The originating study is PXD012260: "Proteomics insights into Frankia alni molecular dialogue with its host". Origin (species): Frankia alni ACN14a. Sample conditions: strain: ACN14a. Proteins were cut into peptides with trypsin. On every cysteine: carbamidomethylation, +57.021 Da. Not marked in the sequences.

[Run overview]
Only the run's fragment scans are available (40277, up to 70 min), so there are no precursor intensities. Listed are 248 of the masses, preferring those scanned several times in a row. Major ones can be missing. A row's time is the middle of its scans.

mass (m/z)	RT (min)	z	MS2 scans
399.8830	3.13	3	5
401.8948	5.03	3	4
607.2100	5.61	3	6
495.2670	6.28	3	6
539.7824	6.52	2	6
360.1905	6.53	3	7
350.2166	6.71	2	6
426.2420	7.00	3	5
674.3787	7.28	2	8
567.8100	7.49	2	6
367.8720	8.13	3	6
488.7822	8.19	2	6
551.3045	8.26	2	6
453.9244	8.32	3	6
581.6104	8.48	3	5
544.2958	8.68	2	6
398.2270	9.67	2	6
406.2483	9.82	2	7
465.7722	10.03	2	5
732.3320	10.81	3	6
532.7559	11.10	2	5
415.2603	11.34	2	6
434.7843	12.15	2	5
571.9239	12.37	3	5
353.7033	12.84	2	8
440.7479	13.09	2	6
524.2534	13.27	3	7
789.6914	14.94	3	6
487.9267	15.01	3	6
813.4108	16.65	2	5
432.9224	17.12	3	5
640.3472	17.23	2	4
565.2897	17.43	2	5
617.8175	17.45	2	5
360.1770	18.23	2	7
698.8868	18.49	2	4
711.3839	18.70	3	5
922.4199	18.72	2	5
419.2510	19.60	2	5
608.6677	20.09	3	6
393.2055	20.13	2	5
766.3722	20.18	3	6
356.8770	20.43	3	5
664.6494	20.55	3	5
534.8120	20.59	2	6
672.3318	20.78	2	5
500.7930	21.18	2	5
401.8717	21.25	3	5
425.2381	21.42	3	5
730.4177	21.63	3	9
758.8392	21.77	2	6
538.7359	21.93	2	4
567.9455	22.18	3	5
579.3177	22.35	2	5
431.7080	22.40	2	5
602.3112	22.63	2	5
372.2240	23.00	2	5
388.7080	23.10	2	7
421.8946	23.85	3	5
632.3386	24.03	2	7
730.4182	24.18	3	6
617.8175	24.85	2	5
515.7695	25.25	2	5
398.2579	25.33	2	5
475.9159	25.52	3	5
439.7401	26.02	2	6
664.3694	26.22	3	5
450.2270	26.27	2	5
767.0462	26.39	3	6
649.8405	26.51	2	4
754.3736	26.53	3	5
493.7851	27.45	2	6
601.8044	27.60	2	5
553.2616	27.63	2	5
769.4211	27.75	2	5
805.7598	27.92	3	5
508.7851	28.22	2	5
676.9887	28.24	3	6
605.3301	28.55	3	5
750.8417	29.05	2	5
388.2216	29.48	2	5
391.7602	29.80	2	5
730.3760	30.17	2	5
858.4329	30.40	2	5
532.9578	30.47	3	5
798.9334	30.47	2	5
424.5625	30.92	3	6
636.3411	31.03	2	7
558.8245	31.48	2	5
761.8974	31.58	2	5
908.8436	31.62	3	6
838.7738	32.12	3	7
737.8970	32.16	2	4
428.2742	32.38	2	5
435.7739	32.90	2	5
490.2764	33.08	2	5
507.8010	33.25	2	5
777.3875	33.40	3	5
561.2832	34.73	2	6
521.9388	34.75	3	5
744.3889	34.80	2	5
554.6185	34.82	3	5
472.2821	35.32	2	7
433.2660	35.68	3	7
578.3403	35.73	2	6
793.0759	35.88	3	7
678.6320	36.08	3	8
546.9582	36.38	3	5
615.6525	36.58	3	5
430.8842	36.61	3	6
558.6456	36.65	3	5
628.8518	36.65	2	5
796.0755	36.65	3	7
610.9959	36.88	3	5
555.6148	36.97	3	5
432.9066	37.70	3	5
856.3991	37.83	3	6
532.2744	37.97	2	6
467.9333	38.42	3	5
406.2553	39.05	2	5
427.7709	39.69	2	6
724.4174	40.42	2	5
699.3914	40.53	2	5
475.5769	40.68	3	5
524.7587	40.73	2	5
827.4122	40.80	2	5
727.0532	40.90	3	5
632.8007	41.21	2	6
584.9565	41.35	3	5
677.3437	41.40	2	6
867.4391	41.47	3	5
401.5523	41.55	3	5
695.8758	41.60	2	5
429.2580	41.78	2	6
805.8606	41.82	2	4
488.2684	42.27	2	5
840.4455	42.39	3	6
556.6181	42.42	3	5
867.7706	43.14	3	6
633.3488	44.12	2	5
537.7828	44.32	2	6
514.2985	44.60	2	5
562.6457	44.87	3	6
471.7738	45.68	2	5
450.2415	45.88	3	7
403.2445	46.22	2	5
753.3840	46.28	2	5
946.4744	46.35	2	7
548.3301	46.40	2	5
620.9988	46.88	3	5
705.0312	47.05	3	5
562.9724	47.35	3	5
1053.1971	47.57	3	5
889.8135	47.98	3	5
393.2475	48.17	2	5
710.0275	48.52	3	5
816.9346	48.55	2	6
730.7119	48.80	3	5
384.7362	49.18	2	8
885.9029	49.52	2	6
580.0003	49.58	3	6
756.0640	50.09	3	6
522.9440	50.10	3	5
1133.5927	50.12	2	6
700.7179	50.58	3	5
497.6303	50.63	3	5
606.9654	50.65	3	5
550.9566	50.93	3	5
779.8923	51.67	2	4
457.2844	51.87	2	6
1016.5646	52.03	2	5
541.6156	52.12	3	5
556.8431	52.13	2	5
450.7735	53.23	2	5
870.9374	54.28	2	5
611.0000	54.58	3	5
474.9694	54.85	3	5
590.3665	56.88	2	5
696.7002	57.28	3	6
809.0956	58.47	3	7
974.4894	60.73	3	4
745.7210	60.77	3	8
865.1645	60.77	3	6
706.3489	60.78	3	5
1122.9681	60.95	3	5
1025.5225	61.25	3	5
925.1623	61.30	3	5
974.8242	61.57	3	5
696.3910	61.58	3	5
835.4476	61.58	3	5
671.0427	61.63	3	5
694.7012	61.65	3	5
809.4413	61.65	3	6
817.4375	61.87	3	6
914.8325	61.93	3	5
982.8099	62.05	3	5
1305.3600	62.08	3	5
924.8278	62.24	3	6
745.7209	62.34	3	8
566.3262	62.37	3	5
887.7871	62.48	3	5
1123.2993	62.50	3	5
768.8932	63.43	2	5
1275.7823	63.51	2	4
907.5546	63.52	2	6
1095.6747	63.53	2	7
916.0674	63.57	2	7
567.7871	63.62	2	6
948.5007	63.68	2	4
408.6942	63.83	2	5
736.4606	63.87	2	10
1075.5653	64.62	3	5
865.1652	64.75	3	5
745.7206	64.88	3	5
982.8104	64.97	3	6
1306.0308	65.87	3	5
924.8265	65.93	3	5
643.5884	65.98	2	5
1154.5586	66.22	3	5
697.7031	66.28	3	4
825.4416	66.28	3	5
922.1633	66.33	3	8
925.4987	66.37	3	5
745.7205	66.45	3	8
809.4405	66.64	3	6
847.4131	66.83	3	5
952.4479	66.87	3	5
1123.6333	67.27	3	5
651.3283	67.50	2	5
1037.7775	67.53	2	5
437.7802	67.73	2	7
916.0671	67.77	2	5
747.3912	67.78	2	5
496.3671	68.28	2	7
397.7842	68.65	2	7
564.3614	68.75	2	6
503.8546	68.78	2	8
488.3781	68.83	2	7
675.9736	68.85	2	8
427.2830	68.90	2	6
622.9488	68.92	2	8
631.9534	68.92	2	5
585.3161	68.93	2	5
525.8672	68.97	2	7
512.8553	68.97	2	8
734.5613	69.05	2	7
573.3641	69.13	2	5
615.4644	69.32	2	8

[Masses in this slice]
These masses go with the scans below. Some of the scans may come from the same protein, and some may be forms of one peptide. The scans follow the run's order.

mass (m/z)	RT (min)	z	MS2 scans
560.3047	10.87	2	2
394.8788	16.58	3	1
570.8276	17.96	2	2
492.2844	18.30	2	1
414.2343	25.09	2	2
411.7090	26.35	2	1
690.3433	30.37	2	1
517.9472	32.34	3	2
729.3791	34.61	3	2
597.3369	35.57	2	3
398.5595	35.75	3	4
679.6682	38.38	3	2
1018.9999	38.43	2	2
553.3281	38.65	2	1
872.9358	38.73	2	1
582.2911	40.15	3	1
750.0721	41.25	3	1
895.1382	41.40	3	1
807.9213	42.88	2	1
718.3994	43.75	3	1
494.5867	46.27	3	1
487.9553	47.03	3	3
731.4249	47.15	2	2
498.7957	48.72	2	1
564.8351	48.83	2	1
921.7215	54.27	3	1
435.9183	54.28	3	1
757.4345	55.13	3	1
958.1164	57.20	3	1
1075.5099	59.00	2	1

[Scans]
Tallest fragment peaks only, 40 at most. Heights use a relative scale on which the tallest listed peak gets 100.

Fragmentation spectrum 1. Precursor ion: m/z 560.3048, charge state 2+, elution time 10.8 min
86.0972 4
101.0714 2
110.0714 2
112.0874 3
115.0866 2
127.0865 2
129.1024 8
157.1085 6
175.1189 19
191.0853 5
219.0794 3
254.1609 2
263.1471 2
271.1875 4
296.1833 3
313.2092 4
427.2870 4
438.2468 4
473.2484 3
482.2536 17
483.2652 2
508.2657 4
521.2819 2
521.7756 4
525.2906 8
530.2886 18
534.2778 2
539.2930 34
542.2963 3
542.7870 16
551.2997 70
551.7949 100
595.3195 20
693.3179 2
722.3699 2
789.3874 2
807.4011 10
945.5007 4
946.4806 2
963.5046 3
Best hit: RRPDGSYIR - almost certain
From: Large ribosomal subunit protein uL14 (rplN, Q0RRR1)
Interpreted peaks: y1+ at 175.1189, y5+ at 595.3195, y7+ at 807.4011, y8+ at 963.5046, y8++ at 482.2536, b2+ at 313.2092, b4+ at 525.2906, b4++ at 263.1471, b8++ at 473.2484, y1-H2O+ at 157.1085, y6-NH3+ at 693.3179, y7-H2O+ at 789.3874, y8-NH3+ at 946.4806, b2-NH3+ at 296.1833, b4-NH3+ at 508.2657, p-H2O++ at 551.2997, p-NH3++ at 551.7949, internal RP at 254.1609, imm(L/I) at 86.0972, imm(R-NH3) at 112.0874

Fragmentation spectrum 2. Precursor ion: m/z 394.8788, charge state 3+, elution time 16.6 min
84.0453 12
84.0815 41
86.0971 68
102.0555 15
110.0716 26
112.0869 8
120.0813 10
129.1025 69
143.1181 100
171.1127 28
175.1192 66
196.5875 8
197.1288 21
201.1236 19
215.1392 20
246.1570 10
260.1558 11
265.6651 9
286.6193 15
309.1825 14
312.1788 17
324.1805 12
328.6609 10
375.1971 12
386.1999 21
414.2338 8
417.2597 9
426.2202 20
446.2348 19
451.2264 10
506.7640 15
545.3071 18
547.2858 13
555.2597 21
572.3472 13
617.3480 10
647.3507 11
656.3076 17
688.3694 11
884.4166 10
Best hit: GLKDLTENHR - almost certain
From: Monooxygenase (FRAAL2518, Q0RMT2)
Interpreted peaks: y1+ at 175.1192, y2+ at 312.1788, y3+ at 426.2202, y4+ at 555.2597, y5+ at 656.3076, y5++ at 328.6609, y7+ at 884.4166, y8++ at 506.7640, b2+ at 171.1127, b4+ at 414.2338, a2+ at 143.1181, internal LT-H2O at 197.1288, internal LT at 215.1392, imm(E-H2O) at 84.0453, imm(K-NH3) at 84.0815, imm(L/I) at 86.0971, imm(E) at 102.0555, imm(H) at 110.0716, imm(R-NH3) at 112.0869

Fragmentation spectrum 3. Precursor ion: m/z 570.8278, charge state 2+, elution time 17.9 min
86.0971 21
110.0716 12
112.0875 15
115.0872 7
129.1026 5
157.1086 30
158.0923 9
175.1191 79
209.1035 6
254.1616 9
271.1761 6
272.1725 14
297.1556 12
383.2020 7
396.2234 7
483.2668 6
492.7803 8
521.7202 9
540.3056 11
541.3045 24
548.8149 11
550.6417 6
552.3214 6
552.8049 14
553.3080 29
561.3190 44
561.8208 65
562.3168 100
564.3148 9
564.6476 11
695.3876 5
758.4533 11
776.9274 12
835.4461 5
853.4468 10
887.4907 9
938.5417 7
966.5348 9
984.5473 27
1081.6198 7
Best hit: RPEAIQGTIR - almost certain
From: Enoyl-CoA hydratase/isomerase (FRAAL3397, Q0RKB7)
Interpreted peaks: y1+ at 175.1191, y7+ at 758.4533, y8+ at 887.4907, y9+ at 984.5473, y9++ at 492.7803, b2+ at 254.1616, b3+ at 383.2020, b6+ at 695.3876, b8+ at 853.4468, b9+ at 966.5348, y1-H2O+ at 157.1086, y1-NH3+ at 158.0923, y2-NH3+ at 271.1761, b8-H2O+ at 835.4461, a9+ at 938.5417, p-H2O++ at 561.8208, p-NH3++ at 562.3168, imm(L/I) at 86.0971, imm(R-NH3) at 112.0875

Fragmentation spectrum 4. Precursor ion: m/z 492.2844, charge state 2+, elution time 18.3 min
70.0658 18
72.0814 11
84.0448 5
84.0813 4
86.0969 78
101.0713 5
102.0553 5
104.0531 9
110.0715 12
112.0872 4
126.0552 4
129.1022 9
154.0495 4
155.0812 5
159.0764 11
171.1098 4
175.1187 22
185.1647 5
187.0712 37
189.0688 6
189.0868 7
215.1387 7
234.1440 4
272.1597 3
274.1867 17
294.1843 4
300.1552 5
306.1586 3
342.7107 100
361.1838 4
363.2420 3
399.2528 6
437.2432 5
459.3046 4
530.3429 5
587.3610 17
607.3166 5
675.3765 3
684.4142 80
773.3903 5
Best hit: DALPGAGVKR - almost certain
From: Large ribosomal subunit protein uL14 (rplN, Q0RRR1)
Interpreted peaks: y1+ at 175.1187, y4+ at 459.3046, y5+ at 530.3429, y6+ at 587.3610, y6++ at 294.1843, y7+ at 684.4142, y7++ at 342.7107, y8++ at 399.2528, b2+ at 187.0712, b3+ at 300.1552, a2+ at 159.0764, a3+ at 272.1597, internal PG at 155.0812, imm(P) at 70.0658, imm(V) at 72.0814, imm(K-NH3) at 84.0813, imm(L/I) at 86.0969, imm(R-NH3) at 112.0872

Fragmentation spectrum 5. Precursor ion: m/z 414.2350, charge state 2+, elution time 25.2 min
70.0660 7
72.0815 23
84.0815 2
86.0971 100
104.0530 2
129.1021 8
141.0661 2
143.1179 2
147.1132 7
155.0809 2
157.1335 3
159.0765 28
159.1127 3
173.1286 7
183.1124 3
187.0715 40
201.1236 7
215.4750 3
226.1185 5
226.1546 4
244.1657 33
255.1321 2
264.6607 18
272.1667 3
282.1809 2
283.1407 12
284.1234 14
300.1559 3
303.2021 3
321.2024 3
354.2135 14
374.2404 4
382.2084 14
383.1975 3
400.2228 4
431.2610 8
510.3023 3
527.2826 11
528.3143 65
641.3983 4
Relative to scan 4, the neutral mass is about 156.10 Da lighter. The peaks in common include that scan's b2+ and b3+. Moved by the same mass, divided by the ion's charge: scan 4's y4+ to 303.2021 (y3+ here), y5+ to 374.2404 (y4+ here), y6+ to 431.2610 (y5+ here), y7+ to 528.3143 (y6+ here), y7++ to 264.6607 (y6++ here).
Best hit: DALPGAGVK - almost certain
From: Large ribosomal subunit protein uL14 (rplN, Q0RRR1)
Interpreted peaks: y1+ at 147.1132, y3+ at 303.2021, y4+ at 374.2404, y5+ at 431.2610, y6+ at 528.3143, y6++ at 264.6607, y7+ at 641.3983, y7++ at 321.2024, b2+ at 187.0715, b3+ at 300.1559, y1-H2O+ at 129.1021, a2+ at 159.0765, internal PG at 155.0809, internal PGA at 226.1185, internal ALP at 282.1809, internal PGAG at 283.1407, internal PGAGV at 382.2084, imm(P) at 70.0660, imm(V) at 72.0815, imm(K-NH3) at 84.0815, imm(L/I) at 86.0971

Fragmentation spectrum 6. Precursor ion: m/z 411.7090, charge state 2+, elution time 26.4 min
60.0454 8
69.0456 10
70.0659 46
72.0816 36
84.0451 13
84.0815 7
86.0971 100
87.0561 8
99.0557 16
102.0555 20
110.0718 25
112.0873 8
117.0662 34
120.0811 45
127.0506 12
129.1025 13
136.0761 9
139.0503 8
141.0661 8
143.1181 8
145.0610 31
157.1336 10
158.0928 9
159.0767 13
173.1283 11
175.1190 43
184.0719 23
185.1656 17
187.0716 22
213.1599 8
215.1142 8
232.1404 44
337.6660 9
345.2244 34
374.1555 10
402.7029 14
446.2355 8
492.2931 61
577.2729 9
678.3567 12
Best hit: GSGEFLGR - almost certain
From: Acetyltranferase (FRAAL0629, Q0RT00)
Interpreted peaks: y1+ at 175.1190, y2+ at 232.1404, y3+ at 345.2244, y4+ at 492.2931, y6+ at 678.3567, b2+ at 145.0610, y1-NH3+ at 158.0928, y2-NH3+ at 215.1142, b2-H2O+ at 127.0506, b3-H2O+ at 184.0719, a2+ at 117.0662, p-H2O++ at 402.7029, internal GE-CO at 159.0767, internal GE at 187.0716, imm(S) at 60.0454, imm(E-H2O) at 84.0451, imm(L/I) at 86.0971, imm(E) at 102.0555, imm(R-NH3) at 112.0873, imm(F) at 120.0811

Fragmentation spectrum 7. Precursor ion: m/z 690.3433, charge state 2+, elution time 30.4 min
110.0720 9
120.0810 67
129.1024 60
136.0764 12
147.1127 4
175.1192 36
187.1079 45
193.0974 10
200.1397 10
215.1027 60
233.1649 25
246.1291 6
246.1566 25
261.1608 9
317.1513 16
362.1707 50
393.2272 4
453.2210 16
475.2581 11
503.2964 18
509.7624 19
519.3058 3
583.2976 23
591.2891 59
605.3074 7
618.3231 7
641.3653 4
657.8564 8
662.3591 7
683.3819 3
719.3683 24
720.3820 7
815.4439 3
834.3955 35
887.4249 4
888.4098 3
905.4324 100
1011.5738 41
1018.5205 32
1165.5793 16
Best hit: DVFIADTDKEAR - almost certain
From: Monooxygenase (FRAAL2518, Q0RMT2)
Interpreted peaks: y1+ at 175.1192, y2+ at 246.1566, y4+ at 503.2964, y5+ at 618.3231, y6+ at 719.3683, y7+ at 834.3955, y8+ at 905.4324, y8++ at 453.2210, y9+ at 1018.5205, y9++ at 509.7624, y10+ at 1165.5793, y10++ at 583.2976, b2+ at 215.1027, b3+ at 362.1707, b4+ at 475.2581, y8-H2O+ at 887.4249, y8-NH3+ at 888.4098, a2+ at 187.1079, internal FI-CO at 233.1649, internal FI at 261.1608, imm(F) at 120.0810

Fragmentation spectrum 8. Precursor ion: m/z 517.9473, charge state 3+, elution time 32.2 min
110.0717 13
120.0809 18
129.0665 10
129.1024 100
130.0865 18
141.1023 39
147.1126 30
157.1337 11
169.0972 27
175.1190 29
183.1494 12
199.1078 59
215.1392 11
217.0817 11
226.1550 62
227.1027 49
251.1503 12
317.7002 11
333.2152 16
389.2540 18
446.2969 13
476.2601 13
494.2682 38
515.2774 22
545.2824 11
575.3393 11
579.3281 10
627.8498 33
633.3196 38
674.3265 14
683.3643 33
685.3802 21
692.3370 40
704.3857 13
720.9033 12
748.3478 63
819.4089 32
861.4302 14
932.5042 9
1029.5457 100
Best hit: APEPKPIDEELSVK - almost certain
From: Uncharacterized protein (FRAAL5837, Q0RDK0)
Interpreted peaks: y1+ at 147.1126, y3+ at 333.2152, y4+ at 446.2969, y5+ at 575.3393, y6+ at 704.3857, y7+ at 819.4089, y9+ at 1029.5457, y9++ at 515.2774, y10++ at 579.3281, y11++ at 627.8498, y13+++ at 494.2682, b2+ at 169.0972, y1-H2O+ at 129.1024, y1-NH3+ at 130.0865, y4-NH3++ at 215.1392, y12-H2O++ at 683.3643, a2+ at 141.1023

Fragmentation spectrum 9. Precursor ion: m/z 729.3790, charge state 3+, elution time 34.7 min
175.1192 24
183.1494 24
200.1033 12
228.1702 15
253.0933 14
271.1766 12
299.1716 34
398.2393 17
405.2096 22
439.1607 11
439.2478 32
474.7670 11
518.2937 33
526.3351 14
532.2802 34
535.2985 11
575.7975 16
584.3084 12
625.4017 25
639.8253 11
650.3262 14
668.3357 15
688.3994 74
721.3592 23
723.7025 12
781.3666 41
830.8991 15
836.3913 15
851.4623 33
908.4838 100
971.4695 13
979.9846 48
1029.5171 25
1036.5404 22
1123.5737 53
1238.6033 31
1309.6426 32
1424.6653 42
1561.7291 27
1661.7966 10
Best hit: KVGAAVVHDADSQGYGILTER - almost certain
From: CBS domain-containing protein (FRAAL5840, Q0RDJ7)
Interpreted peaks: y1+ at 175.1192, y3+ at 405.2096, y4+ at 518.2937, y6+ at 688.3994, y7+ at 851.4623, y8+ at 908.4838, y9+ at 1036.5404, y10+ at 1123.5737, y11+ at 1238.6033, y12+ at 1309.6426, y13+ at 1424.6653, y14+ at 1561.7291, y14++ at 781.3666, y15++ at 830.8991, y19++ at 979.9846, y20++ at 1029.5171, b2+ at 228.1702, b6+ at 526.3351, b7+ at 625.4017, b9++ at 439.2478, b10++ at 474.7670, b11++ at 532.2802, b12++ at 575.7975, b13++ at 639.8253, b14++ at 668.3357, y19-NH3++ at 971.4695, p-NH3+++ at 723.7025, internal GAA at 200.1033, internal HD at 253.0933, internal VGAA at 299.1716, internal HDAD at 439.1607

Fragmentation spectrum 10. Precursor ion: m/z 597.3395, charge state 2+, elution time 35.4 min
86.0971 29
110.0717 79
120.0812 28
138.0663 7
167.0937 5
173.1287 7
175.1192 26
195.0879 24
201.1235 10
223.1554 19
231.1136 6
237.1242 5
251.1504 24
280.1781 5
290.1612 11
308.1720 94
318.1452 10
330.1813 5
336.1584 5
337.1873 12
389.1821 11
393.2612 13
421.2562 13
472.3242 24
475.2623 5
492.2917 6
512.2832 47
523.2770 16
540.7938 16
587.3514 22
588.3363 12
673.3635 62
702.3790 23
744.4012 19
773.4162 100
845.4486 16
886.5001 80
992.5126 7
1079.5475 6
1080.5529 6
Best hit: LGHLADDAILR - highly likely
From: Uncharacterized protein (FRAAL5837, Q0RDK0)
Interpreted peaks: y1+ at 175.1192, y4+ at 472.3242, y5+ at 587.3514, y6+ at 702.3790, y7+ at 773.4162, y8+ at 886.5001, y9++ at 512.2832, y10++ at 540.7938, b3+ at 308.1720, b4+ at 421.2562, b5+ at 492.2917, b3-H2O+ at 290.1612, a3+ at 280.1781, a4+ at 393.2612, p-H2O++ at 588.3363, internal GH-CO at 167.0937, internal GH at 195.0879, internal HL-CO at 223.1554, internal HL at 251.1504, imm(L/I) at 86.0971, imm(H) at 110.0717
Likely co-fragmented peptide: ISFTAPTGTAAR (2+), giving b2+ at 201.1235, y5+ at 475.2623, y7+ at 673.3635, y8+ at 744.4012, y9+ at 845.4486, y10+ at 992.5126, y11+ at 1079.5475

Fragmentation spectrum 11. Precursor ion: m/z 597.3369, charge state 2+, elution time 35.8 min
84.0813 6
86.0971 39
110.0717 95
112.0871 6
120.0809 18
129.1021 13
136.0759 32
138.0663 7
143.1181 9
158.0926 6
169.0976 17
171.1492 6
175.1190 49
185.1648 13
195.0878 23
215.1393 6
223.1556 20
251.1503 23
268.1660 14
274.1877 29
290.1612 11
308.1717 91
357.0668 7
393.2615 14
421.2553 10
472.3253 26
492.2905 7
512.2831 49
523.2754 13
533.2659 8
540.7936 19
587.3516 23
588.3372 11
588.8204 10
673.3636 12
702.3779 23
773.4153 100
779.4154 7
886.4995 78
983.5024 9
Same precursor as scan 10 and at about the same time. Shared peaks include scan 10's y1+, y4+, y5+, y6+, y7+, y8+, y9++ and y10++.
Best hit: LGHLADDAILR - almost certain
From: Uncharacterized protein (FRAAL5837, Q0RDK0)
Interpreted peaks: y1+ at 175.1190, y4+ at 472.3253, y5+ at 587.3516, y6+ at 702.3779, y7+ at 773.4153, y8+ at 886.4995, y9++ at 512.2831, y10++ at 540.7936, b3+ at 308.1717, b4+ at 421.2553, b5+ at 492.2905, y1-NH3+ at 158.0926, b3-H2O+ at 290.1612, a2+ at 143.1181, a4+ at 393.2615, p-NH3++ at 588.8204, internal GH at 195.0878, internal HL-CO at 223.1556, internal HL at 251.1503, imm(L/I) at 86.0971, imm(H) at 110.0717, imm(R-NH3) at 112.0871

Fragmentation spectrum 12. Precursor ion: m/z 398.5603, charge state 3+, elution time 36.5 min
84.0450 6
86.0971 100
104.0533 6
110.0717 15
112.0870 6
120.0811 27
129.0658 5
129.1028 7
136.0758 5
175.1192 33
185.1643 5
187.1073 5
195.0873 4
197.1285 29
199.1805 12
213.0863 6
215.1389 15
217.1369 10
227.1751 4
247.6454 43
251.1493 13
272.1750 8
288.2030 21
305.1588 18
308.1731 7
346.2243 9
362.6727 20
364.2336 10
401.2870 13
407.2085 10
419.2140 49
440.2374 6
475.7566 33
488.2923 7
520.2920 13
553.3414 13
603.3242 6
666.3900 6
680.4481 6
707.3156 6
Best hit: LGHLADDAILR - highly likely
From: Uncharacterized protein (FRAAL5837, Q0RDK0)
Interpreted peaks: y1+ at 175.1192, y2+ at 288.2030, y3+ at 401.2870, b3+ at 308.1731, imm(L/I) at 86.0971, imm(H) at 110.0717, imm(R-NH3) at 112.0870

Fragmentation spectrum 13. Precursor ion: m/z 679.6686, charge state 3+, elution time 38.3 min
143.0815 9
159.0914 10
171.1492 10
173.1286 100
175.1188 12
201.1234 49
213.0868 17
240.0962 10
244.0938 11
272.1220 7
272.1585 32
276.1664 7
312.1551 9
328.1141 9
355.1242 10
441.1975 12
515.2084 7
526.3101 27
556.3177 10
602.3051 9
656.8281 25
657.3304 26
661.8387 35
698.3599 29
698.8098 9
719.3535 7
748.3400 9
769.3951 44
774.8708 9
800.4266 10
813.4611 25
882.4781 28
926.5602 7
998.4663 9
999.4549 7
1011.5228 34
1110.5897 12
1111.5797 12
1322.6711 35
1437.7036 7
Best hit: SIAAEQDPDVEIAGDHLTR - almost certain
From: CBS domain-containing protein (FRAAL5840, Q0RDJ7)
Interpreted peaks: y1+ at 175.1188, y2+ at 276.1664, y4+ at 526.3101, y6+ at 698.3599, y7+ at 769.3951, y8+ at 882.4781, y9+ at 1011.5228, y10+ at 1110.5897, y12+ at 1322.6711, y12++ at 661.8387, y13+ at 1437.7036, y13++ at 719.3535, b2+ at 201.1234, b3+ at 272.1585, y14-NH3++ at 774.8708, a2+ at 173.1286, internal AA at 143.0815, internal DP at 213.0868, internal QD at 244.0938, internal AAE at 272.1220, internal PDV at 312.1551, internal DPD at 328.1141, internal PDVE at 441.1975

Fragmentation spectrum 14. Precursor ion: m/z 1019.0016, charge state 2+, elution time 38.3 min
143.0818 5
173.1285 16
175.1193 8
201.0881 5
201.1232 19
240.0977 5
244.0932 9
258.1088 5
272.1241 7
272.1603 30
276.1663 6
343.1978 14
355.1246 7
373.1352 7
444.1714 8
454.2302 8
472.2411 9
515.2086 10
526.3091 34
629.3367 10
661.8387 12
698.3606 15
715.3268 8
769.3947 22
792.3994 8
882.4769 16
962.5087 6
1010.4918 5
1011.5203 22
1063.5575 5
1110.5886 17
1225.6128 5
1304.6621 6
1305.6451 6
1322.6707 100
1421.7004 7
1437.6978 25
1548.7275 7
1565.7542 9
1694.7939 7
The same neutral mass as scan 13, in a different charge state and at about the same time. Shared peaks include scan 13's y6+, y7+, y8+, y9+, y10+, y12+, y12++ and y13+.
Best hit: SIAAEQDPDVEIAGDHLTR - almost certain
From: CBS domain-containing protein (FRAAL5840, Q0RDJ7)
Interpreted peaks: y1+ at 175.1193, y2+ at 276.1663, y4+ at 526.3091, y6+ at 698.3606, y7+ at 769.3947, y8+ at 882.4769, y9+ at 1011.5203, y10+ at 1110.5886, y11+ at 1225.6128, y12+ at 1322.6707, y12++ at 661.8387, y13+ at 1437.6978, y14+ at 1565.7542, y15+ at 1694.7939, b2+ at 201.1232, b3+ at 272.1603, b4+ at 343.1978, b5+ at 472.2411, b7+ at 715.3268, y12-H2O+ at 1304.6621, y12-NH3+ at 1305.6451, y14-NH3+ at 1548.7275, b5-H2O+ at 454.2302, a2+ at 173.1285, p-NH3++ at 1010.4918, internal AA at 143.0818, internal AE at 201.0881, internal EQ-H2O at 240.0977, internal QD at 244.0932, internal EQ at 258.1088, internal AAE at 272.1241, internal EQD-H2O at 355.1246, internal EQD at 373.1352, internal AEQD at 444.1714

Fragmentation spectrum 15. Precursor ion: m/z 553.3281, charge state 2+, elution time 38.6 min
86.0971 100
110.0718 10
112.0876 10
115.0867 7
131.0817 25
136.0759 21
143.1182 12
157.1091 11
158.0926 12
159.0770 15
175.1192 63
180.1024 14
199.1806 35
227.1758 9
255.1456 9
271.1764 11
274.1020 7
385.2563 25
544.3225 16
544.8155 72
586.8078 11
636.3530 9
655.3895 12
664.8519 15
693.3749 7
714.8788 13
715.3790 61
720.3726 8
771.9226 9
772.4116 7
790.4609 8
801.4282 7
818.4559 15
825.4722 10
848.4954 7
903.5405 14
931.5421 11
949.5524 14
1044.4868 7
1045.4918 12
Best hit: RTNLLGYLR - almost certain
From: Cytochrome c oxidase subunit 1 (cyoB, Q0RFI1)
Interpreted peaks: y1+ at 175.1192, y7+ at 848.4954, y8+ at 949.5524, b6+ at 655.3895, b7+ at 818.4559, b8+ at 931.5421, y1-H2O+ at 157.1091, y1-NH3+ at 158.0926, y2-NH3+ at 271.1764, b7-NH3+ at 801.4282, a7+ at 790.4609, a8+ at 903.5405, p-H2O++ at 544.3225, p-NH3++ at 544.8155, internal LL-CO at 199.1806, internal LL at 227.1758, imm(L/I) at 86.0971, imm(R-NH3) at 112.0876, imm(Y) at 136.0759

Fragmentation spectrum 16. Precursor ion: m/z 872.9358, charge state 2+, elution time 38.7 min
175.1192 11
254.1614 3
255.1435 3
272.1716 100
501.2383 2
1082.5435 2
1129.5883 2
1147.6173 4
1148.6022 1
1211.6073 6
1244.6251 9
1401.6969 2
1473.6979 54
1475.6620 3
Best hit: FDENAAVLIRDGGDPR - highly likely
From: Large ribosomal subunit protein uL14 (rplN, Q0RRR1)
Interpreted peaks: y1+ at 175.1192, y2+ at 272.1716, y5+ at 501.2383, b10+ at 1129.5883, b11+ at 1244.6251, b14+ at 1473.6979, y2-H2O+ at 254.1614, y2-NH3+ at 255.1435

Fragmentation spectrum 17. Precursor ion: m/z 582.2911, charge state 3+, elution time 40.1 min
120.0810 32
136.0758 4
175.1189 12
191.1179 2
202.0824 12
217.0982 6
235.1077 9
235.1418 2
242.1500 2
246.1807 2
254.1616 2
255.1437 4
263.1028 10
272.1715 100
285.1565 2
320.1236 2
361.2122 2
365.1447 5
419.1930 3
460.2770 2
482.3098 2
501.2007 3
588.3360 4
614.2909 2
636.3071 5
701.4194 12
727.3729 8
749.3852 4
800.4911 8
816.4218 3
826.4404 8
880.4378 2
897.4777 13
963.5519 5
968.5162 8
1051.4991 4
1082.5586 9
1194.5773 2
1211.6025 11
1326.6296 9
Best hit: FDENAAVLIRDGGDPR - about even
From: Large ribosomal subunit protein uL14 (rplN, Q0RRR1), if the peptide is right
Interpreted peaks: y1+ at 175.1189, y2+ at 272.1715, b2+ at 263.1028, y2-H2O+ at 254.1616, y2-NH3+ at 255.1437, a2+ at 235.1077, internal AAV at 242.1500, imm(F) at 120.0810
Likely co-fragmented peptide: SNYVIQVDVK (2+), giving b2+ at 202.0824, y2+ at 246.1807, b3+ at 365.1447, y4+ at 460.2770, y5+ at 588.3360, y6+ at 701.4194, y7+ at 800.4911, y8+ at 963.5519

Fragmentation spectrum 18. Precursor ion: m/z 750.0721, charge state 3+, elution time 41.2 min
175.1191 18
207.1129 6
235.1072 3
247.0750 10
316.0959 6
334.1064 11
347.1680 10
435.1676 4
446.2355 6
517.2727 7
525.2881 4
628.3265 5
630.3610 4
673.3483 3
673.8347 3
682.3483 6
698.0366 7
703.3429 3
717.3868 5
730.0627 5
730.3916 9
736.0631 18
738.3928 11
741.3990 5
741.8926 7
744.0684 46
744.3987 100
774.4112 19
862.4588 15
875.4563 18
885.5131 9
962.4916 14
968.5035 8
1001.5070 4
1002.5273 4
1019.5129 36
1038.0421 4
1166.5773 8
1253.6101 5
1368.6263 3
Best hit: RRPDGSYIRFDENAAVLIR - about even
From: Large ribosomal subunit protein uL14 (rplN, Q0RRR1), if the peptide is right
Interpreted peaks: y1+ at 175.1191, y8+ at 885.5131, y15++ at 862.4588, y17++ at 968.5035, y18+++ at 698.0366, b4+ at 525.2881, b11++ at 682.3483, y18-NH3++ at 1038.0421, b11-H2O++ at 673.3483, b11-NH3++ at 673.8347, p-H2O+++ at 744.0684, p-NH3+++ at 744.3987
Likely co-fragmented peptide: MDSFGSTGSLAVGDR (2+), giving b2+ at 247.0750, b3+ at 334.1064, y3+ at 347.1680, y4+ at 446.2355, y5+ at 517.2727, y6+ at 630.3610, y7+ at 717.3868, y8+ at 774.4112, y9+ at 875.4563, y10+ at 962.4916, y11+ at 1019.5129, y12+ at 1166.5773, y13+ at 1253.6101

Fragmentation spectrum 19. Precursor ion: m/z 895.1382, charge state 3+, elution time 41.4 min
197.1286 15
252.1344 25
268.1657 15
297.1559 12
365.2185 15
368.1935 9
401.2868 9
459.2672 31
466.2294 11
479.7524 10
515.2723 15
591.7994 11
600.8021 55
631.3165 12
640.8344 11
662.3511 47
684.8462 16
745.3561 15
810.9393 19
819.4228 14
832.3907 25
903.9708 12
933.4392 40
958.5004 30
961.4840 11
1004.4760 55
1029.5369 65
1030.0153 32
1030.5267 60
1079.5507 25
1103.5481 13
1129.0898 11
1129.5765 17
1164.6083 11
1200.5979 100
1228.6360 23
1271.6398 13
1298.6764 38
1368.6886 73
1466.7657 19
Against scan 9, this peptide measures about 497.28 Da heavier. Shifted by that mass, divided by the ion's charge: scan 9's y14++ to 1030.0153 (y18++ here), y15++ to 1079.5507 (y19++ here), y19++ to 1228.6360 (y23++ here).
Best hit: KVGAAVVHDADSQGYGILTERDILR - highly likely
From: CBS domain-containing protein (FRAAL5840, Q0RDJ7)
Interpreted peaks: y3+ at 401.2868, y14++ at 810.9393, y16++ at 903.9708, y17++ at 961.4840, y18++ at 1030.0153, y19++ at 1079.5507, y20++ at 1129.0898, y21++ at 1164.6083, y23++ at 1228.6360, y23+++ at 819.4228, b3-NH3+ at 268.1657, b13-NH3++ at 631.3165

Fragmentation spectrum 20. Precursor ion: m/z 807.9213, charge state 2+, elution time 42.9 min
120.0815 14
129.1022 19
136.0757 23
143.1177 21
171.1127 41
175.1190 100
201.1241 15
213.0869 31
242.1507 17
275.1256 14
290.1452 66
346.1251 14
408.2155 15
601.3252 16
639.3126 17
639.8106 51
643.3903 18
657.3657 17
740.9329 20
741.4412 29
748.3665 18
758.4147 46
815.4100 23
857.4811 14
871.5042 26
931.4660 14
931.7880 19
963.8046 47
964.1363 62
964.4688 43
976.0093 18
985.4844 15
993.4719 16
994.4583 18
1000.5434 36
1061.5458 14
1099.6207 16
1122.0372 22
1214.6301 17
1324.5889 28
Best hit: VATEDVEIDGQVIAR - almost certain
From: Cytochrome P450 (Sca-2) (cytP-450sca-2, Q0RID2)
Interpreted peaks: y1+ at 175.1190, y6+ at 643.3903, y7+ at 758.4147, y8+ at 871.5042, y9+ at 1000.5434, y10+ at 1099.6207, y11+ at 1214.6301, b2+ at 171.1127, a2+ at 143.1177, internal TED at 346.1251

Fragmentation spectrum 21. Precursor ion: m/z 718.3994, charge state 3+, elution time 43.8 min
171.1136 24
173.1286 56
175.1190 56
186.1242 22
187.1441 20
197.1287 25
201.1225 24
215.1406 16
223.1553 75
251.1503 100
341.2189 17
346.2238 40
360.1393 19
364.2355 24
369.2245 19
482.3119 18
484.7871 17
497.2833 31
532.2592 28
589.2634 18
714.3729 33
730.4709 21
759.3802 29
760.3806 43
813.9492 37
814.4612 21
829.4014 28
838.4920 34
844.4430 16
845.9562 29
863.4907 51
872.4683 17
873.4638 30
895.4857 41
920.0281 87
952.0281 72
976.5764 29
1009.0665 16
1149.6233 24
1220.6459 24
Best hit: HLIVTSGGGVAGILSM(ox)RDVVR - about even
From: CBS domain-containing protein (FRAAL5840, Q0RDJ7), if the peptide is right
Interpreted peaks: y1+ at 175.1190, y17++ at 845.9562, y18++ at 895.4857, y19++ at 952.0281, b2+ at 251.1503, b3+ at 364.2355, y7-CH4SO+ at 814.4612, y17-CH4SO++ at 813.9492, y18-CH4SO++ at 863.4907, y19-CH4SO++ at 920.0281, b3-H2O+ at 346.2238, a2+ at 223.1553, internal VAGI at 341.2189

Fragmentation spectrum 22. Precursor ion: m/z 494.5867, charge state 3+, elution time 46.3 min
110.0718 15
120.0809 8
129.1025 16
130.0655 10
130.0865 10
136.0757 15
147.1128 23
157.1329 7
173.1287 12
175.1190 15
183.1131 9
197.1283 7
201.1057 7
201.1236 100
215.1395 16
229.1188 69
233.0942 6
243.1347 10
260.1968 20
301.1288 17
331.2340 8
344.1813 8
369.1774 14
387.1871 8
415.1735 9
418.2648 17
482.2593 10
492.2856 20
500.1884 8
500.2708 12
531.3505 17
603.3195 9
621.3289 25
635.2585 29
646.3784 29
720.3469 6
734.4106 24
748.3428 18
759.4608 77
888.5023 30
Best hit: YHNYGILETMIK - almost certain
From: Monooxygenase (FRAAL2518, Q0RMT2)
Interpreted peaks: y1+ at 147.1128, y2+ at 260.1968, y4+ at 492.2856, y5+ at 621.3289, y6+ at 734.4106, b2+ at 301.1288, b3+ at 415.1735, b5+ at 635.2585, b6+ at 748.3428, y1-H2O+ at 129.1025, y1-NH3+ at 130.0865, y5-H2O+ at 603.3195, a6+ at 720.3469, internal LET at 344.1813, imm(H) at 110.0718, imm(Y) at 136.0757

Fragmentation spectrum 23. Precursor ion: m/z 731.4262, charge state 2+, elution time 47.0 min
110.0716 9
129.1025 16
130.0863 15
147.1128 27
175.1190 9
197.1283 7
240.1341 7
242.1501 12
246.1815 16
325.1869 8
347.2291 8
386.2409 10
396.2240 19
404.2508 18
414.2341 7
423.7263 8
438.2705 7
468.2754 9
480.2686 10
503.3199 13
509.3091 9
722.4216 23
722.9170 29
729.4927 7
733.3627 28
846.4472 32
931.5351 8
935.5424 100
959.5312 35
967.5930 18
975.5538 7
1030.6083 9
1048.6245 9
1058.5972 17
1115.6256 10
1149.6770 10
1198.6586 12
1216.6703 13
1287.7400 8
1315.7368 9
Best hit: RYAGIGDIIVGTVK - almost certain
From: Large ribosomal subunit protein uL14 (rplN, Q0RRR1)
Interpreted peaks: y1+ at 147.1128, y2+ at 246.1815, y3+ at 347.2291, y4+ at 404.2508, y5+ at 503.3199, y7+ at 729.4927, b7+ at 733.3627, b8+ at 846.4472, b8++ at 423.7263, b9+ at 959.5312, b9++ at 480.2686, b10+ at 1058.5972, b11+ at 1115.6256, b12+ at 1216.6703, b13+ at 1315.7368, y1-H2O+ at 129.1025, y1-NH3+ at 130.0863, y4-H2O+ at 386.2409, y13-H2O+ at 1287.7400, b12-H2O+ at 1198.6586, a9+ at 931.5351, a10+ at 1030.6083, p-H2O++ at 722.4216, p-NH3++ at 722.9170, internal AGI at 242.1501

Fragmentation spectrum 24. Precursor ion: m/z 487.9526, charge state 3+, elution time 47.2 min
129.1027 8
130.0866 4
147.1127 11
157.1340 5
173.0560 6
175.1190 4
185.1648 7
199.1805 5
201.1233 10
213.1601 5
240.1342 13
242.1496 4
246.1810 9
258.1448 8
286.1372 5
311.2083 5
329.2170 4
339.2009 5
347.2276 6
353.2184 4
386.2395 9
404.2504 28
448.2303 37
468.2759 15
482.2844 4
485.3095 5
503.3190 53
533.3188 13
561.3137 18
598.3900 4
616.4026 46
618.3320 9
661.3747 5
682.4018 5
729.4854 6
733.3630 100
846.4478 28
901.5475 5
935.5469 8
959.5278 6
The same neutral mass as scan 23, in a different charge state and at about the same time. Shared peaks include that scan's b8+, b9+, y1+, y2+, y3+, y4+, y5+ and y7+.
Best hit: RYAGIGDIIVGTVK - almost certain
From: Large ribosomal subunit protein uL14 (rplN, Q0RRR1)
Interpreted peaks: y1+ at 147.1127, y2+ at 246.1810, y3+ at 347.2276, y4+ at 404.2504, y5+ at 503.3190, y6+ at 616.4026, y7+ at 729.4854, b4+ at 448.2303, b5+ at 561.3137, b6+ at 618.3320, b7+ at 733.3630, b8+ at 846.4478, b9+ at 959.5278, y1-H2O+ at 129.1027, y1-NH3+ at 130.0866, y3-H2O+ at 329.2170, y4-H2O+ at 386.2395, y5-H2O+ at 485.3095, y6-H2O+ at 598.3900, a5+ at 533.3188, internal GD at 173.0560, internal IV-CO at 185.1648, internal TV at 201.1233, internal IV at 213.1601, internal VGT-H2O at 240.1342, internal VGT at 258.1448, internal IGD at 286.1372
Likely co-fragmented peptide: AGIATLPGVTVHLGR (3+), giving y1+ at 175.1190, b3+ at 242.1496, y4+ at 482.2844, y6+ at 682.4018, y9+ at 935.5469

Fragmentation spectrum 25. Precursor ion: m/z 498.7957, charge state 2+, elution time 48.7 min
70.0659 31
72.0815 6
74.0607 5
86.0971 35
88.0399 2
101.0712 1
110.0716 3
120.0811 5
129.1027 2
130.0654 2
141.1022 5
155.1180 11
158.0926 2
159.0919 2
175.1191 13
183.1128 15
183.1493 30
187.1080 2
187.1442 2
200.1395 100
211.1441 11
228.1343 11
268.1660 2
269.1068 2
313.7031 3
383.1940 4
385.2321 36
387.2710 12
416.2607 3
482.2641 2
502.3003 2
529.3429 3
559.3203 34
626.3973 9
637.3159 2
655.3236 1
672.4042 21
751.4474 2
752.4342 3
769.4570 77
Best hit: NIPLGDVLR - almost certain
From: Enoyl-CoA hydratase/isomerase (FRAAL3397, Q0RKB7)
Interpreted peaks: y1+ at 175.1191, y3+ at 387.2710, y4+ at 502.3003, y5+ at 559.3203, y6+ at 672.4042, y7+ at 769.4570, y7++ at 385.2321, b2+ at 228.1343, y1-NH3+ at 158.0926, y7-H2O+ at 751.4474, y7-NH3+ at 752.4342, a2+ at 200.1395, internal IP-CO at 183.1493, internal IP at 211.1441, internal PLG at 268.1660, internal PLGD at 383.1940, internal PLGDV at 482.2641, imm(P) at 70.0659, imm(V) at 72.0815, imm(L/I) at 86.0971, imm(D) at 88.0399
Likely co-fragmented peptide: MHTLTALTPLLQR (3+), giving b2+ at 269.1068, y3+ at 416.2607, y4+ at 529.3429, y5+ at 626.3973, b6+ at 655.3236

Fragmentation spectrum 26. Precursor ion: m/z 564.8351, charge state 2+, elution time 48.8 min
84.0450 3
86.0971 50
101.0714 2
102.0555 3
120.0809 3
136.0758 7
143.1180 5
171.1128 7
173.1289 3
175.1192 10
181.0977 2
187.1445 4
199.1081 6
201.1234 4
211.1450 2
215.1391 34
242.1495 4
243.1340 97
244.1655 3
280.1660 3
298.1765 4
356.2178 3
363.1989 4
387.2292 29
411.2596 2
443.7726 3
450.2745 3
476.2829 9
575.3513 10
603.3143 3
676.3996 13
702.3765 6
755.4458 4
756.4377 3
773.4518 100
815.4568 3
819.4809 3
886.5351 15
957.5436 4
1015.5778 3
Best hit: IEIPTVITSR - almost certain
From: Acetyltranferase (FRAAL0629, Q0RT00)
Interpreted peaks: y1+ at 175.1192, y3+ at 363.1989, y4+ at 476.2829, y5+ at 575.3513, y6+ at 676.3996, y7+ at 773.4518, y7++ at 387.2292, y8+ at 886.5351, y8++ at 443.7726, y9+ at 1015.5778, b2+ at 243.1340, b3+ at 356.2178, y7-H2O+ at 755.4458, a2+ at 215.1391, internal PT-CO at 171.1128, internal TV-CO at 173.1289, internal PT-H2O at 181.0977, internal PT at 199.1081, internal TV at 201.1234, internal IP at 211.1450, internal PTV-H2O at 280.1660, internal PTV at 298.1765, internal IPTV at 411.2596, imm(E-H2O) at 84.0450, imm(L/I) at 86.0971, imm(E) at 102.0555

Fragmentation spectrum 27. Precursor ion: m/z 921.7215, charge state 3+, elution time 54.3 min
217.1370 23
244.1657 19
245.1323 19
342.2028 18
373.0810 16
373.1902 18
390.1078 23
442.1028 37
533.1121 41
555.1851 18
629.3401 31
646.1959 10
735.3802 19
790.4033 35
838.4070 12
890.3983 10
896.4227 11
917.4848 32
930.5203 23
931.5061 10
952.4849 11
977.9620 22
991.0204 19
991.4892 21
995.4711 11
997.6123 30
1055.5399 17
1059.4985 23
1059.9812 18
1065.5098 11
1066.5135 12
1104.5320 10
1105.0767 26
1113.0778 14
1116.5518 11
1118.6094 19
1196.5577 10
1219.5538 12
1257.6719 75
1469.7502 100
Best hit: CDN(-nh3)CLYYLDTDKDLTYCWHPK - about even
From: Uncharacterized protein (FRAAL5837, Q0RDK0), if the peptide is right
Interpreted peaks: y2+ at 244.1657, y6+ at 890.3983, y8+ at 1104.5320, y9+ at 1219.5538, y14++ at 896.4227, y15++ at 977.9620, b3+ at 373.0810, b4+ at 533.1121, b5+ at 646.1959

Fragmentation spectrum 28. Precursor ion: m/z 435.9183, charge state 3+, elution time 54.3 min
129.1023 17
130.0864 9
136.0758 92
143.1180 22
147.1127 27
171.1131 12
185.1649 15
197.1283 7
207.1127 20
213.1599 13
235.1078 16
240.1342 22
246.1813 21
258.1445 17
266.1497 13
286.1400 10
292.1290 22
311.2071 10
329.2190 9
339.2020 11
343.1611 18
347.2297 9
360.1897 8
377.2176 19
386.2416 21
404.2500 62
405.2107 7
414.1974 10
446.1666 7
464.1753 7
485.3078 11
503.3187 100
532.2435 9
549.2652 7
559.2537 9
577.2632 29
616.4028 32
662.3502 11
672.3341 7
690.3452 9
Relative to scan 24, this peptide measures about 156.10 Da lighter. Recurring here: that scan's y1+, y2+, y3+, y4+, y5+ and y6+. Shifted by that mass: scan 24's b4+ to 292.1290 (b3+ here), b5+ to 405.2107 (b4+ here), b7+ to 577.2632 (b6+ here), b8+ to 690.3452 (b7+ here).
Best hit: YAGIGDIIVGTVK - almost certain
From: Large ribosomal subunit protein uL14 (rplN, Q0RRR1)
Interpreted peaks: y1+ at 147.1127, y2+ at 246.1813, y3+ at 347.2297, y4+ at 404.2500, y5+ at 503.3187, y6+ at 616.4028, b2+ at 235.1078, b3+ at 292.1290, b4+ at 405.2107, b6+ at 577.2632, b7+ at 690.3452, y1-H2O+ at 129.1023, y1-NH3+ at 130.0864, y3-H2O+ at 329.2190, y4-H2O+ at 386.2416, y5-H2O+ at 485.3078, b6-H2O+ at 559.2537, b7-H2O+ at 672.3341, a2+ at 207.1127, a4+ at 377.2176, a6+ at 549.2652, a7+ at 662.3502, internal GI-CO at 143.1180, internal GI at 171.1131, internal IV-CO at 185.1649, internal IV at 213.1599, internal VGT-H2O at 240.1342, internal VGT at 258.1445, internal IGD at 286.1400, internal GIGD at 343.1611, imm(Y) at 136.0758

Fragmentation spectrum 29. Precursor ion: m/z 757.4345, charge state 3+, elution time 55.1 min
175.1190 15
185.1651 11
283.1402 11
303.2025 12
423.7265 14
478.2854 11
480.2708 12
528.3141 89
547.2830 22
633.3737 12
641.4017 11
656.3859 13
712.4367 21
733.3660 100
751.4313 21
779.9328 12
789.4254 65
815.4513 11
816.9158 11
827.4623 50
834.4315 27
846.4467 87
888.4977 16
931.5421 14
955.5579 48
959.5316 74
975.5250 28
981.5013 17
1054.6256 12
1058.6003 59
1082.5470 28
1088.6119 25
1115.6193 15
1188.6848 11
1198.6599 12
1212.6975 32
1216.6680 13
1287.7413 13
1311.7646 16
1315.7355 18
Relative to scan 23, the neutral mass is about 808.44 Da heavier. Shared peaks include that scan's b8+, b8++, b9+, b9++, b10+, b11+, b12+ and b13+. Shifted by that mass: that scan's y1+ to 955.5579 (y10+ here), y2+ to 1054.6256 (y11+ here), y4+ to 1212.6975 (y13+ here), y5+ to 1311.7646 (y14+ here).
Best hit: RYAGIGDIIVGTVKDALPGAGVK - almost certain
From: Large ribosomal subunit protein uL14 (rplN, Q0RRR1)
Interpreted peaks: y3+ at 303.2025, y6+ at 528.3141, y7+ at 641.4017, y8+ at 712.4367, y9+ at 827.4623, y10+ at 955.5579, y10++ at 478.2854, y11+ at 1054.6256, y13+ at 1212.6975, y14+ at 1311.7646, y14++ at 656.3859, b7+ at 733.3660, b8+ at 846.4467, b8++ at 423.7265, b9+ at 959.5316, b9++ at 480.2708, b10+ at 1058.6003, b11+ at 1115.6193, b12+ at 1216.6680, b13+ at 1315.7355, b15++ at 779.9328, b16++ at 815.4513, y20-H2O++ at 931.5421, b12-H2O+ at 1198.6599, a13+ at 1287.7413, p-H2O+++ at 751.4313, internal PGAG at 283.1402

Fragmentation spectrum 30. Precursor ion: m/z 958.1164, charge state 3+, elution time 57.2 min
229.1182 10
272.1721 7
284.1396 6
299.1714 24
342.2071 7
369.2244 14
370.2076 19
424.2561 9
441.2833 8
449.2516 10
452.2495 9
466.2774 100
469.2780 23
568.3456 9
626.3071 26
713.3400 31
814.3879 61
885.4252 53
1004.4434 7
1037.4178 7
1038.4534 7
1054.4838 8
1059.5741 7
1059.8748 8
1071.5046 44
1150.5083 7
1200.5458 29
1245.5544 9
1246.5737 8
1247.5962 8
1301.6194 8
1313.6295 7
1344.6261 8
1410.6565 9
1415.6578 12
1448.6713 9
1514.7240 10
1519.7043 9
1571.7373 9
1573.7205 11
Best hit: GQLAVVDDPWGYGNSLEWATSCPPPR - almost certain
From: Cytochrome c oxidase subunit 1 (cyoB, Q0RFI1)
Interpreted peaks: y2+ at 272.1721, y3+ at 369.2244, y4+ at 466.2774, y5+ at 626.3071, y6+ at 713.3400, y7+ at 814.3879, y8+ at 885.4252, y9+ at 1071.5046, y10+ at 1200.5458, y11+ at 1313.6295, y14+ at 1571.7373, b3+ at 299.1714, b4+ at 370.2076, b5+ at 469.2780, b6+ at 568.3456, b12+ at 1301.6194, y4-NH3+ at 449.2516, y9-NH3+ at 1054.4838, b5-NH3+ at 452.2495, a5+ at 441.2833, internal PW at 284.1396
Likely co-fragmented peptide: SGGTVVAVNDEFFAFAER (2+), giving y10+ at 1245.5544, y11+ at 1344.6261, y12+ at 1415.6578, y13+ at 1514.7240

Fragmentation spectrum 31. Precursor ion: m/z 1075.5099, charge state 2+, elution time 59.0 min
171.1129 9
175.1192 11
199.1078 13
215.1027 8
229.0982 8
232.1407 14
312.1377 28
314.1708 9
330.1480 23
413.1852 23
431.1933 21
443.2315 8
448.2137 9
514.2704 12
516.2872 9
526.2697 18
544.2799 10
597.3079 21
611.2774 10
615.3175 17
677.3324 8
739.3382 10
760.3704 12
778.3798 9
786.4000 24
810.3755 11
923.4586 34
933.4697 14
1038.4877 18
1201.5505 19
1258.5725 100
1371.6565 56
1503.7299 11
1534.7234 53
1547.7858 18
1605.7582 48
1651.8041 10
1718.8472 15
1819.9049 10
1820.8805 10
Best hit: TPMTLAYLGYDLAQYSEGR as its M+1 isotope - highly likely
From: N5,N10-methylenetetrahydromethanopterin reductase-related protein (FRAAL4774, Q0RGH2)
Interpreted peaks: y1+ at 175.1192, y2+ at 232.1407, y4+ at 448.2137, y5+ at 611.2774, y6+ at 739.3382, y7+ at 810.3755, y8+ at 923.4586, y9+ at 1038.4877, y10+ at 1201.5505, y11+ at 1258.5725, y12+ at 1371.6565, y13+ at 1534.7234, y14+ at 1605.7582, y15+ at 1718.8472, y16+ at 1819.9049, b2+ at 199.1078, b3+ at 330.1480, b4+ at 431.1933, b5+ at 544.2799, b6+ at 615.3175, b7+ at 778.3798, y12-H2O++ at 677.3324, b3-H2O+ at 312.1377, b4-H2O+ at 413.1852, b5-H2O+ at 526.2697, b6-H2O+ at 597.3079, b7-H2O+ at 760.3704, a2+ at 171.1129, a5+ at 516.2872, internal PMTL at 443.2315, internal PMTLA at 514.2704

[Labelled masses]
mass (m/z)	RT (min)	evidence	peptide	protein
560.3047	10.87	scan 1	RRPDGSYIR	rplN
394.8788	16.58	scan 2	GLKDLTENHR	Monooxygenase (Q0RMT2)
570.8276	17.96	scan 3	RPEAIQGTIR	Enoyl-CoA hydratase/isomerase (Q0RKB7)
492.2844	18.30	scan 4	DALPGAGVKR	rplN
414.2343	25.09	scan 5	DALPGAGVK	rplN
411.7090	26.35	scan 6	GSGEFLGR	Acetyltranferase (Q0RT00)
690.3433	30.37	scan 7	DVFIADTDKEAR	Monooxygenase (Q0RMT2)
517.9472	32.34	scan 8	APEPKPIDEELSVK	Uncharacterized protein (Q0RDK0)
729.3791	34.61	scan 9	KVGAAVVHDADSQGYGILTER	CBS domain-containing protein (Q0RDJ7)
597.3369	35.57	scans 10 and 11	LGHLADDAILR	Uncharacterized protein (Q0RDK0)
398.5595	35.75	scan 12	LGHLADDAILR	Uncharacterized protein (Q0RDK0)
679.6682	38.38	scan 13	SIAAEQDPDVEIAGDHLTR	CBS domain-containing protein (Q0RDJ7)
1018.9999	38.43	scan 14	SIAAEQDPDVEIAGDHLTR	CBS domain-containing protein (Q0RDJ7)
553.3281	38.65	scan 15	RTNLLGYLR	cyoB
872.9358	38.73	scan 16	FDENAAVLIRDGGDPR	rplN
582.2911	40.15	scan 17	FDENAAVLIRDGGDPR (uncertain)	rplN, if the peptide is right
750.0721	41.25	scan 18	RRPDGSYIRFDENAAVLIR (uncertain)	rplN, if the peptide is right
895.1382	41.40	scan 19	KVGAAVVHDADSQGYGILTERDILR	CBS domain-containing protein (Q0RDJ7)
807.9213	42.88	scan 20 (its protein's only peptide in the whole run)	VATEDVEIDGQVIAR	cytP-450sca-2 (rests on one peptide)
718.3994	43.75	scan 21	HLIVTSGGGVAGILSM(ox)RDVVR (uncertain)	CBS domain-containing protein (Q0RDJ7), if the peptide is right
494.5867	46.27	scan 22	YHNYGILETMIK	Monooxygenase (Q0RMT2)
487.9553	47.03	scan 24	RYAGIGDIIVGTVK	rplN
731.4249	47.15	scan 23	RYAGIGDIIVGTVK	rplN
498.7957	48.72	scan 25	NIPLGDVLR	Enoyl-CoA hydratase/isomerase (Q0RKB7)
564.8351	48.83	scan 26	IEIPTVITSR	Acetyltranferase (Q0RT00)
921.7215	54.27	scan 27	CDN(-nh3)CLYYLDTDKDLTYCWHPK (only a guess)	Uncharacterized protein (Q0RDK0), if the peptide is right
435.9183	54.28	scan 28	YAGIGDIIVGTVK	rplN
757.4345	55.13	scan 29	RYAGIGDIIVGTVKDALPGAGVK	rplN
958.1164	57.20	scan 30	GQLAVVDDPWGYGNSLEWATSCPPPR	cyoB
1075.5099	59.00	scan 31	TPMTLAYLGYDLAQYSEGR as its M+1 isotope	N5,N10-methylenetetrahydromethanopterin reductase-related protein (Q0RGH2)

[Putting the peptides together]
- Scans 1, 4, 5, 16, 23, 24, 28 and 29: 7 peptides of Large ribosomal subunit protein uL14 (rplN, Q0RRR1). These scans cover residues 31-54 and 70-94 of its 122 residues. Scans 17 and 18 may belong here too.
- Scans 2, 7 and 22: 3 peptides of Monooxygenase (FRAAL2518, Q0RMT2). These scans cover residues 118-127, 237-248 and 268-279 of its 356 residues.
- Scans 3 and 25: 2 peptides of Enoyl-CoA hydratase/isomerase (FRAAL3397, Q0RKB7). These scans cover residues 155-163 and 208-217 of its 259 residues.
- Scans 6 and 26: 2 peptides of Acetyltranferase (FRAAL0629, Q0RT00). These scans cover residues 11-20 and 81-88 of its 210 residues.
- Scans 8, 10, 11 and 12: 2 peptides of Uncharacterized protein (FRAAL5837, Q0RDK0). These scans cover residues 14-38 of its 87 residues. Scan 27 may belong here too.
- Scans 9, 13, 14 and 19: 3 peptides of CBS domain-containing protein (FRAAL5840, Q0RDJ7). These scans cover residues 31-74 of its 128 residues. Scan 21 may belong here too.
- Scans 15 and 30: 2 peptides of Cytochrome c oxidase subunit 1 (cyoB, Q0RFI1). These scans cover residues 19-27 and 496-521 of its 557 residues.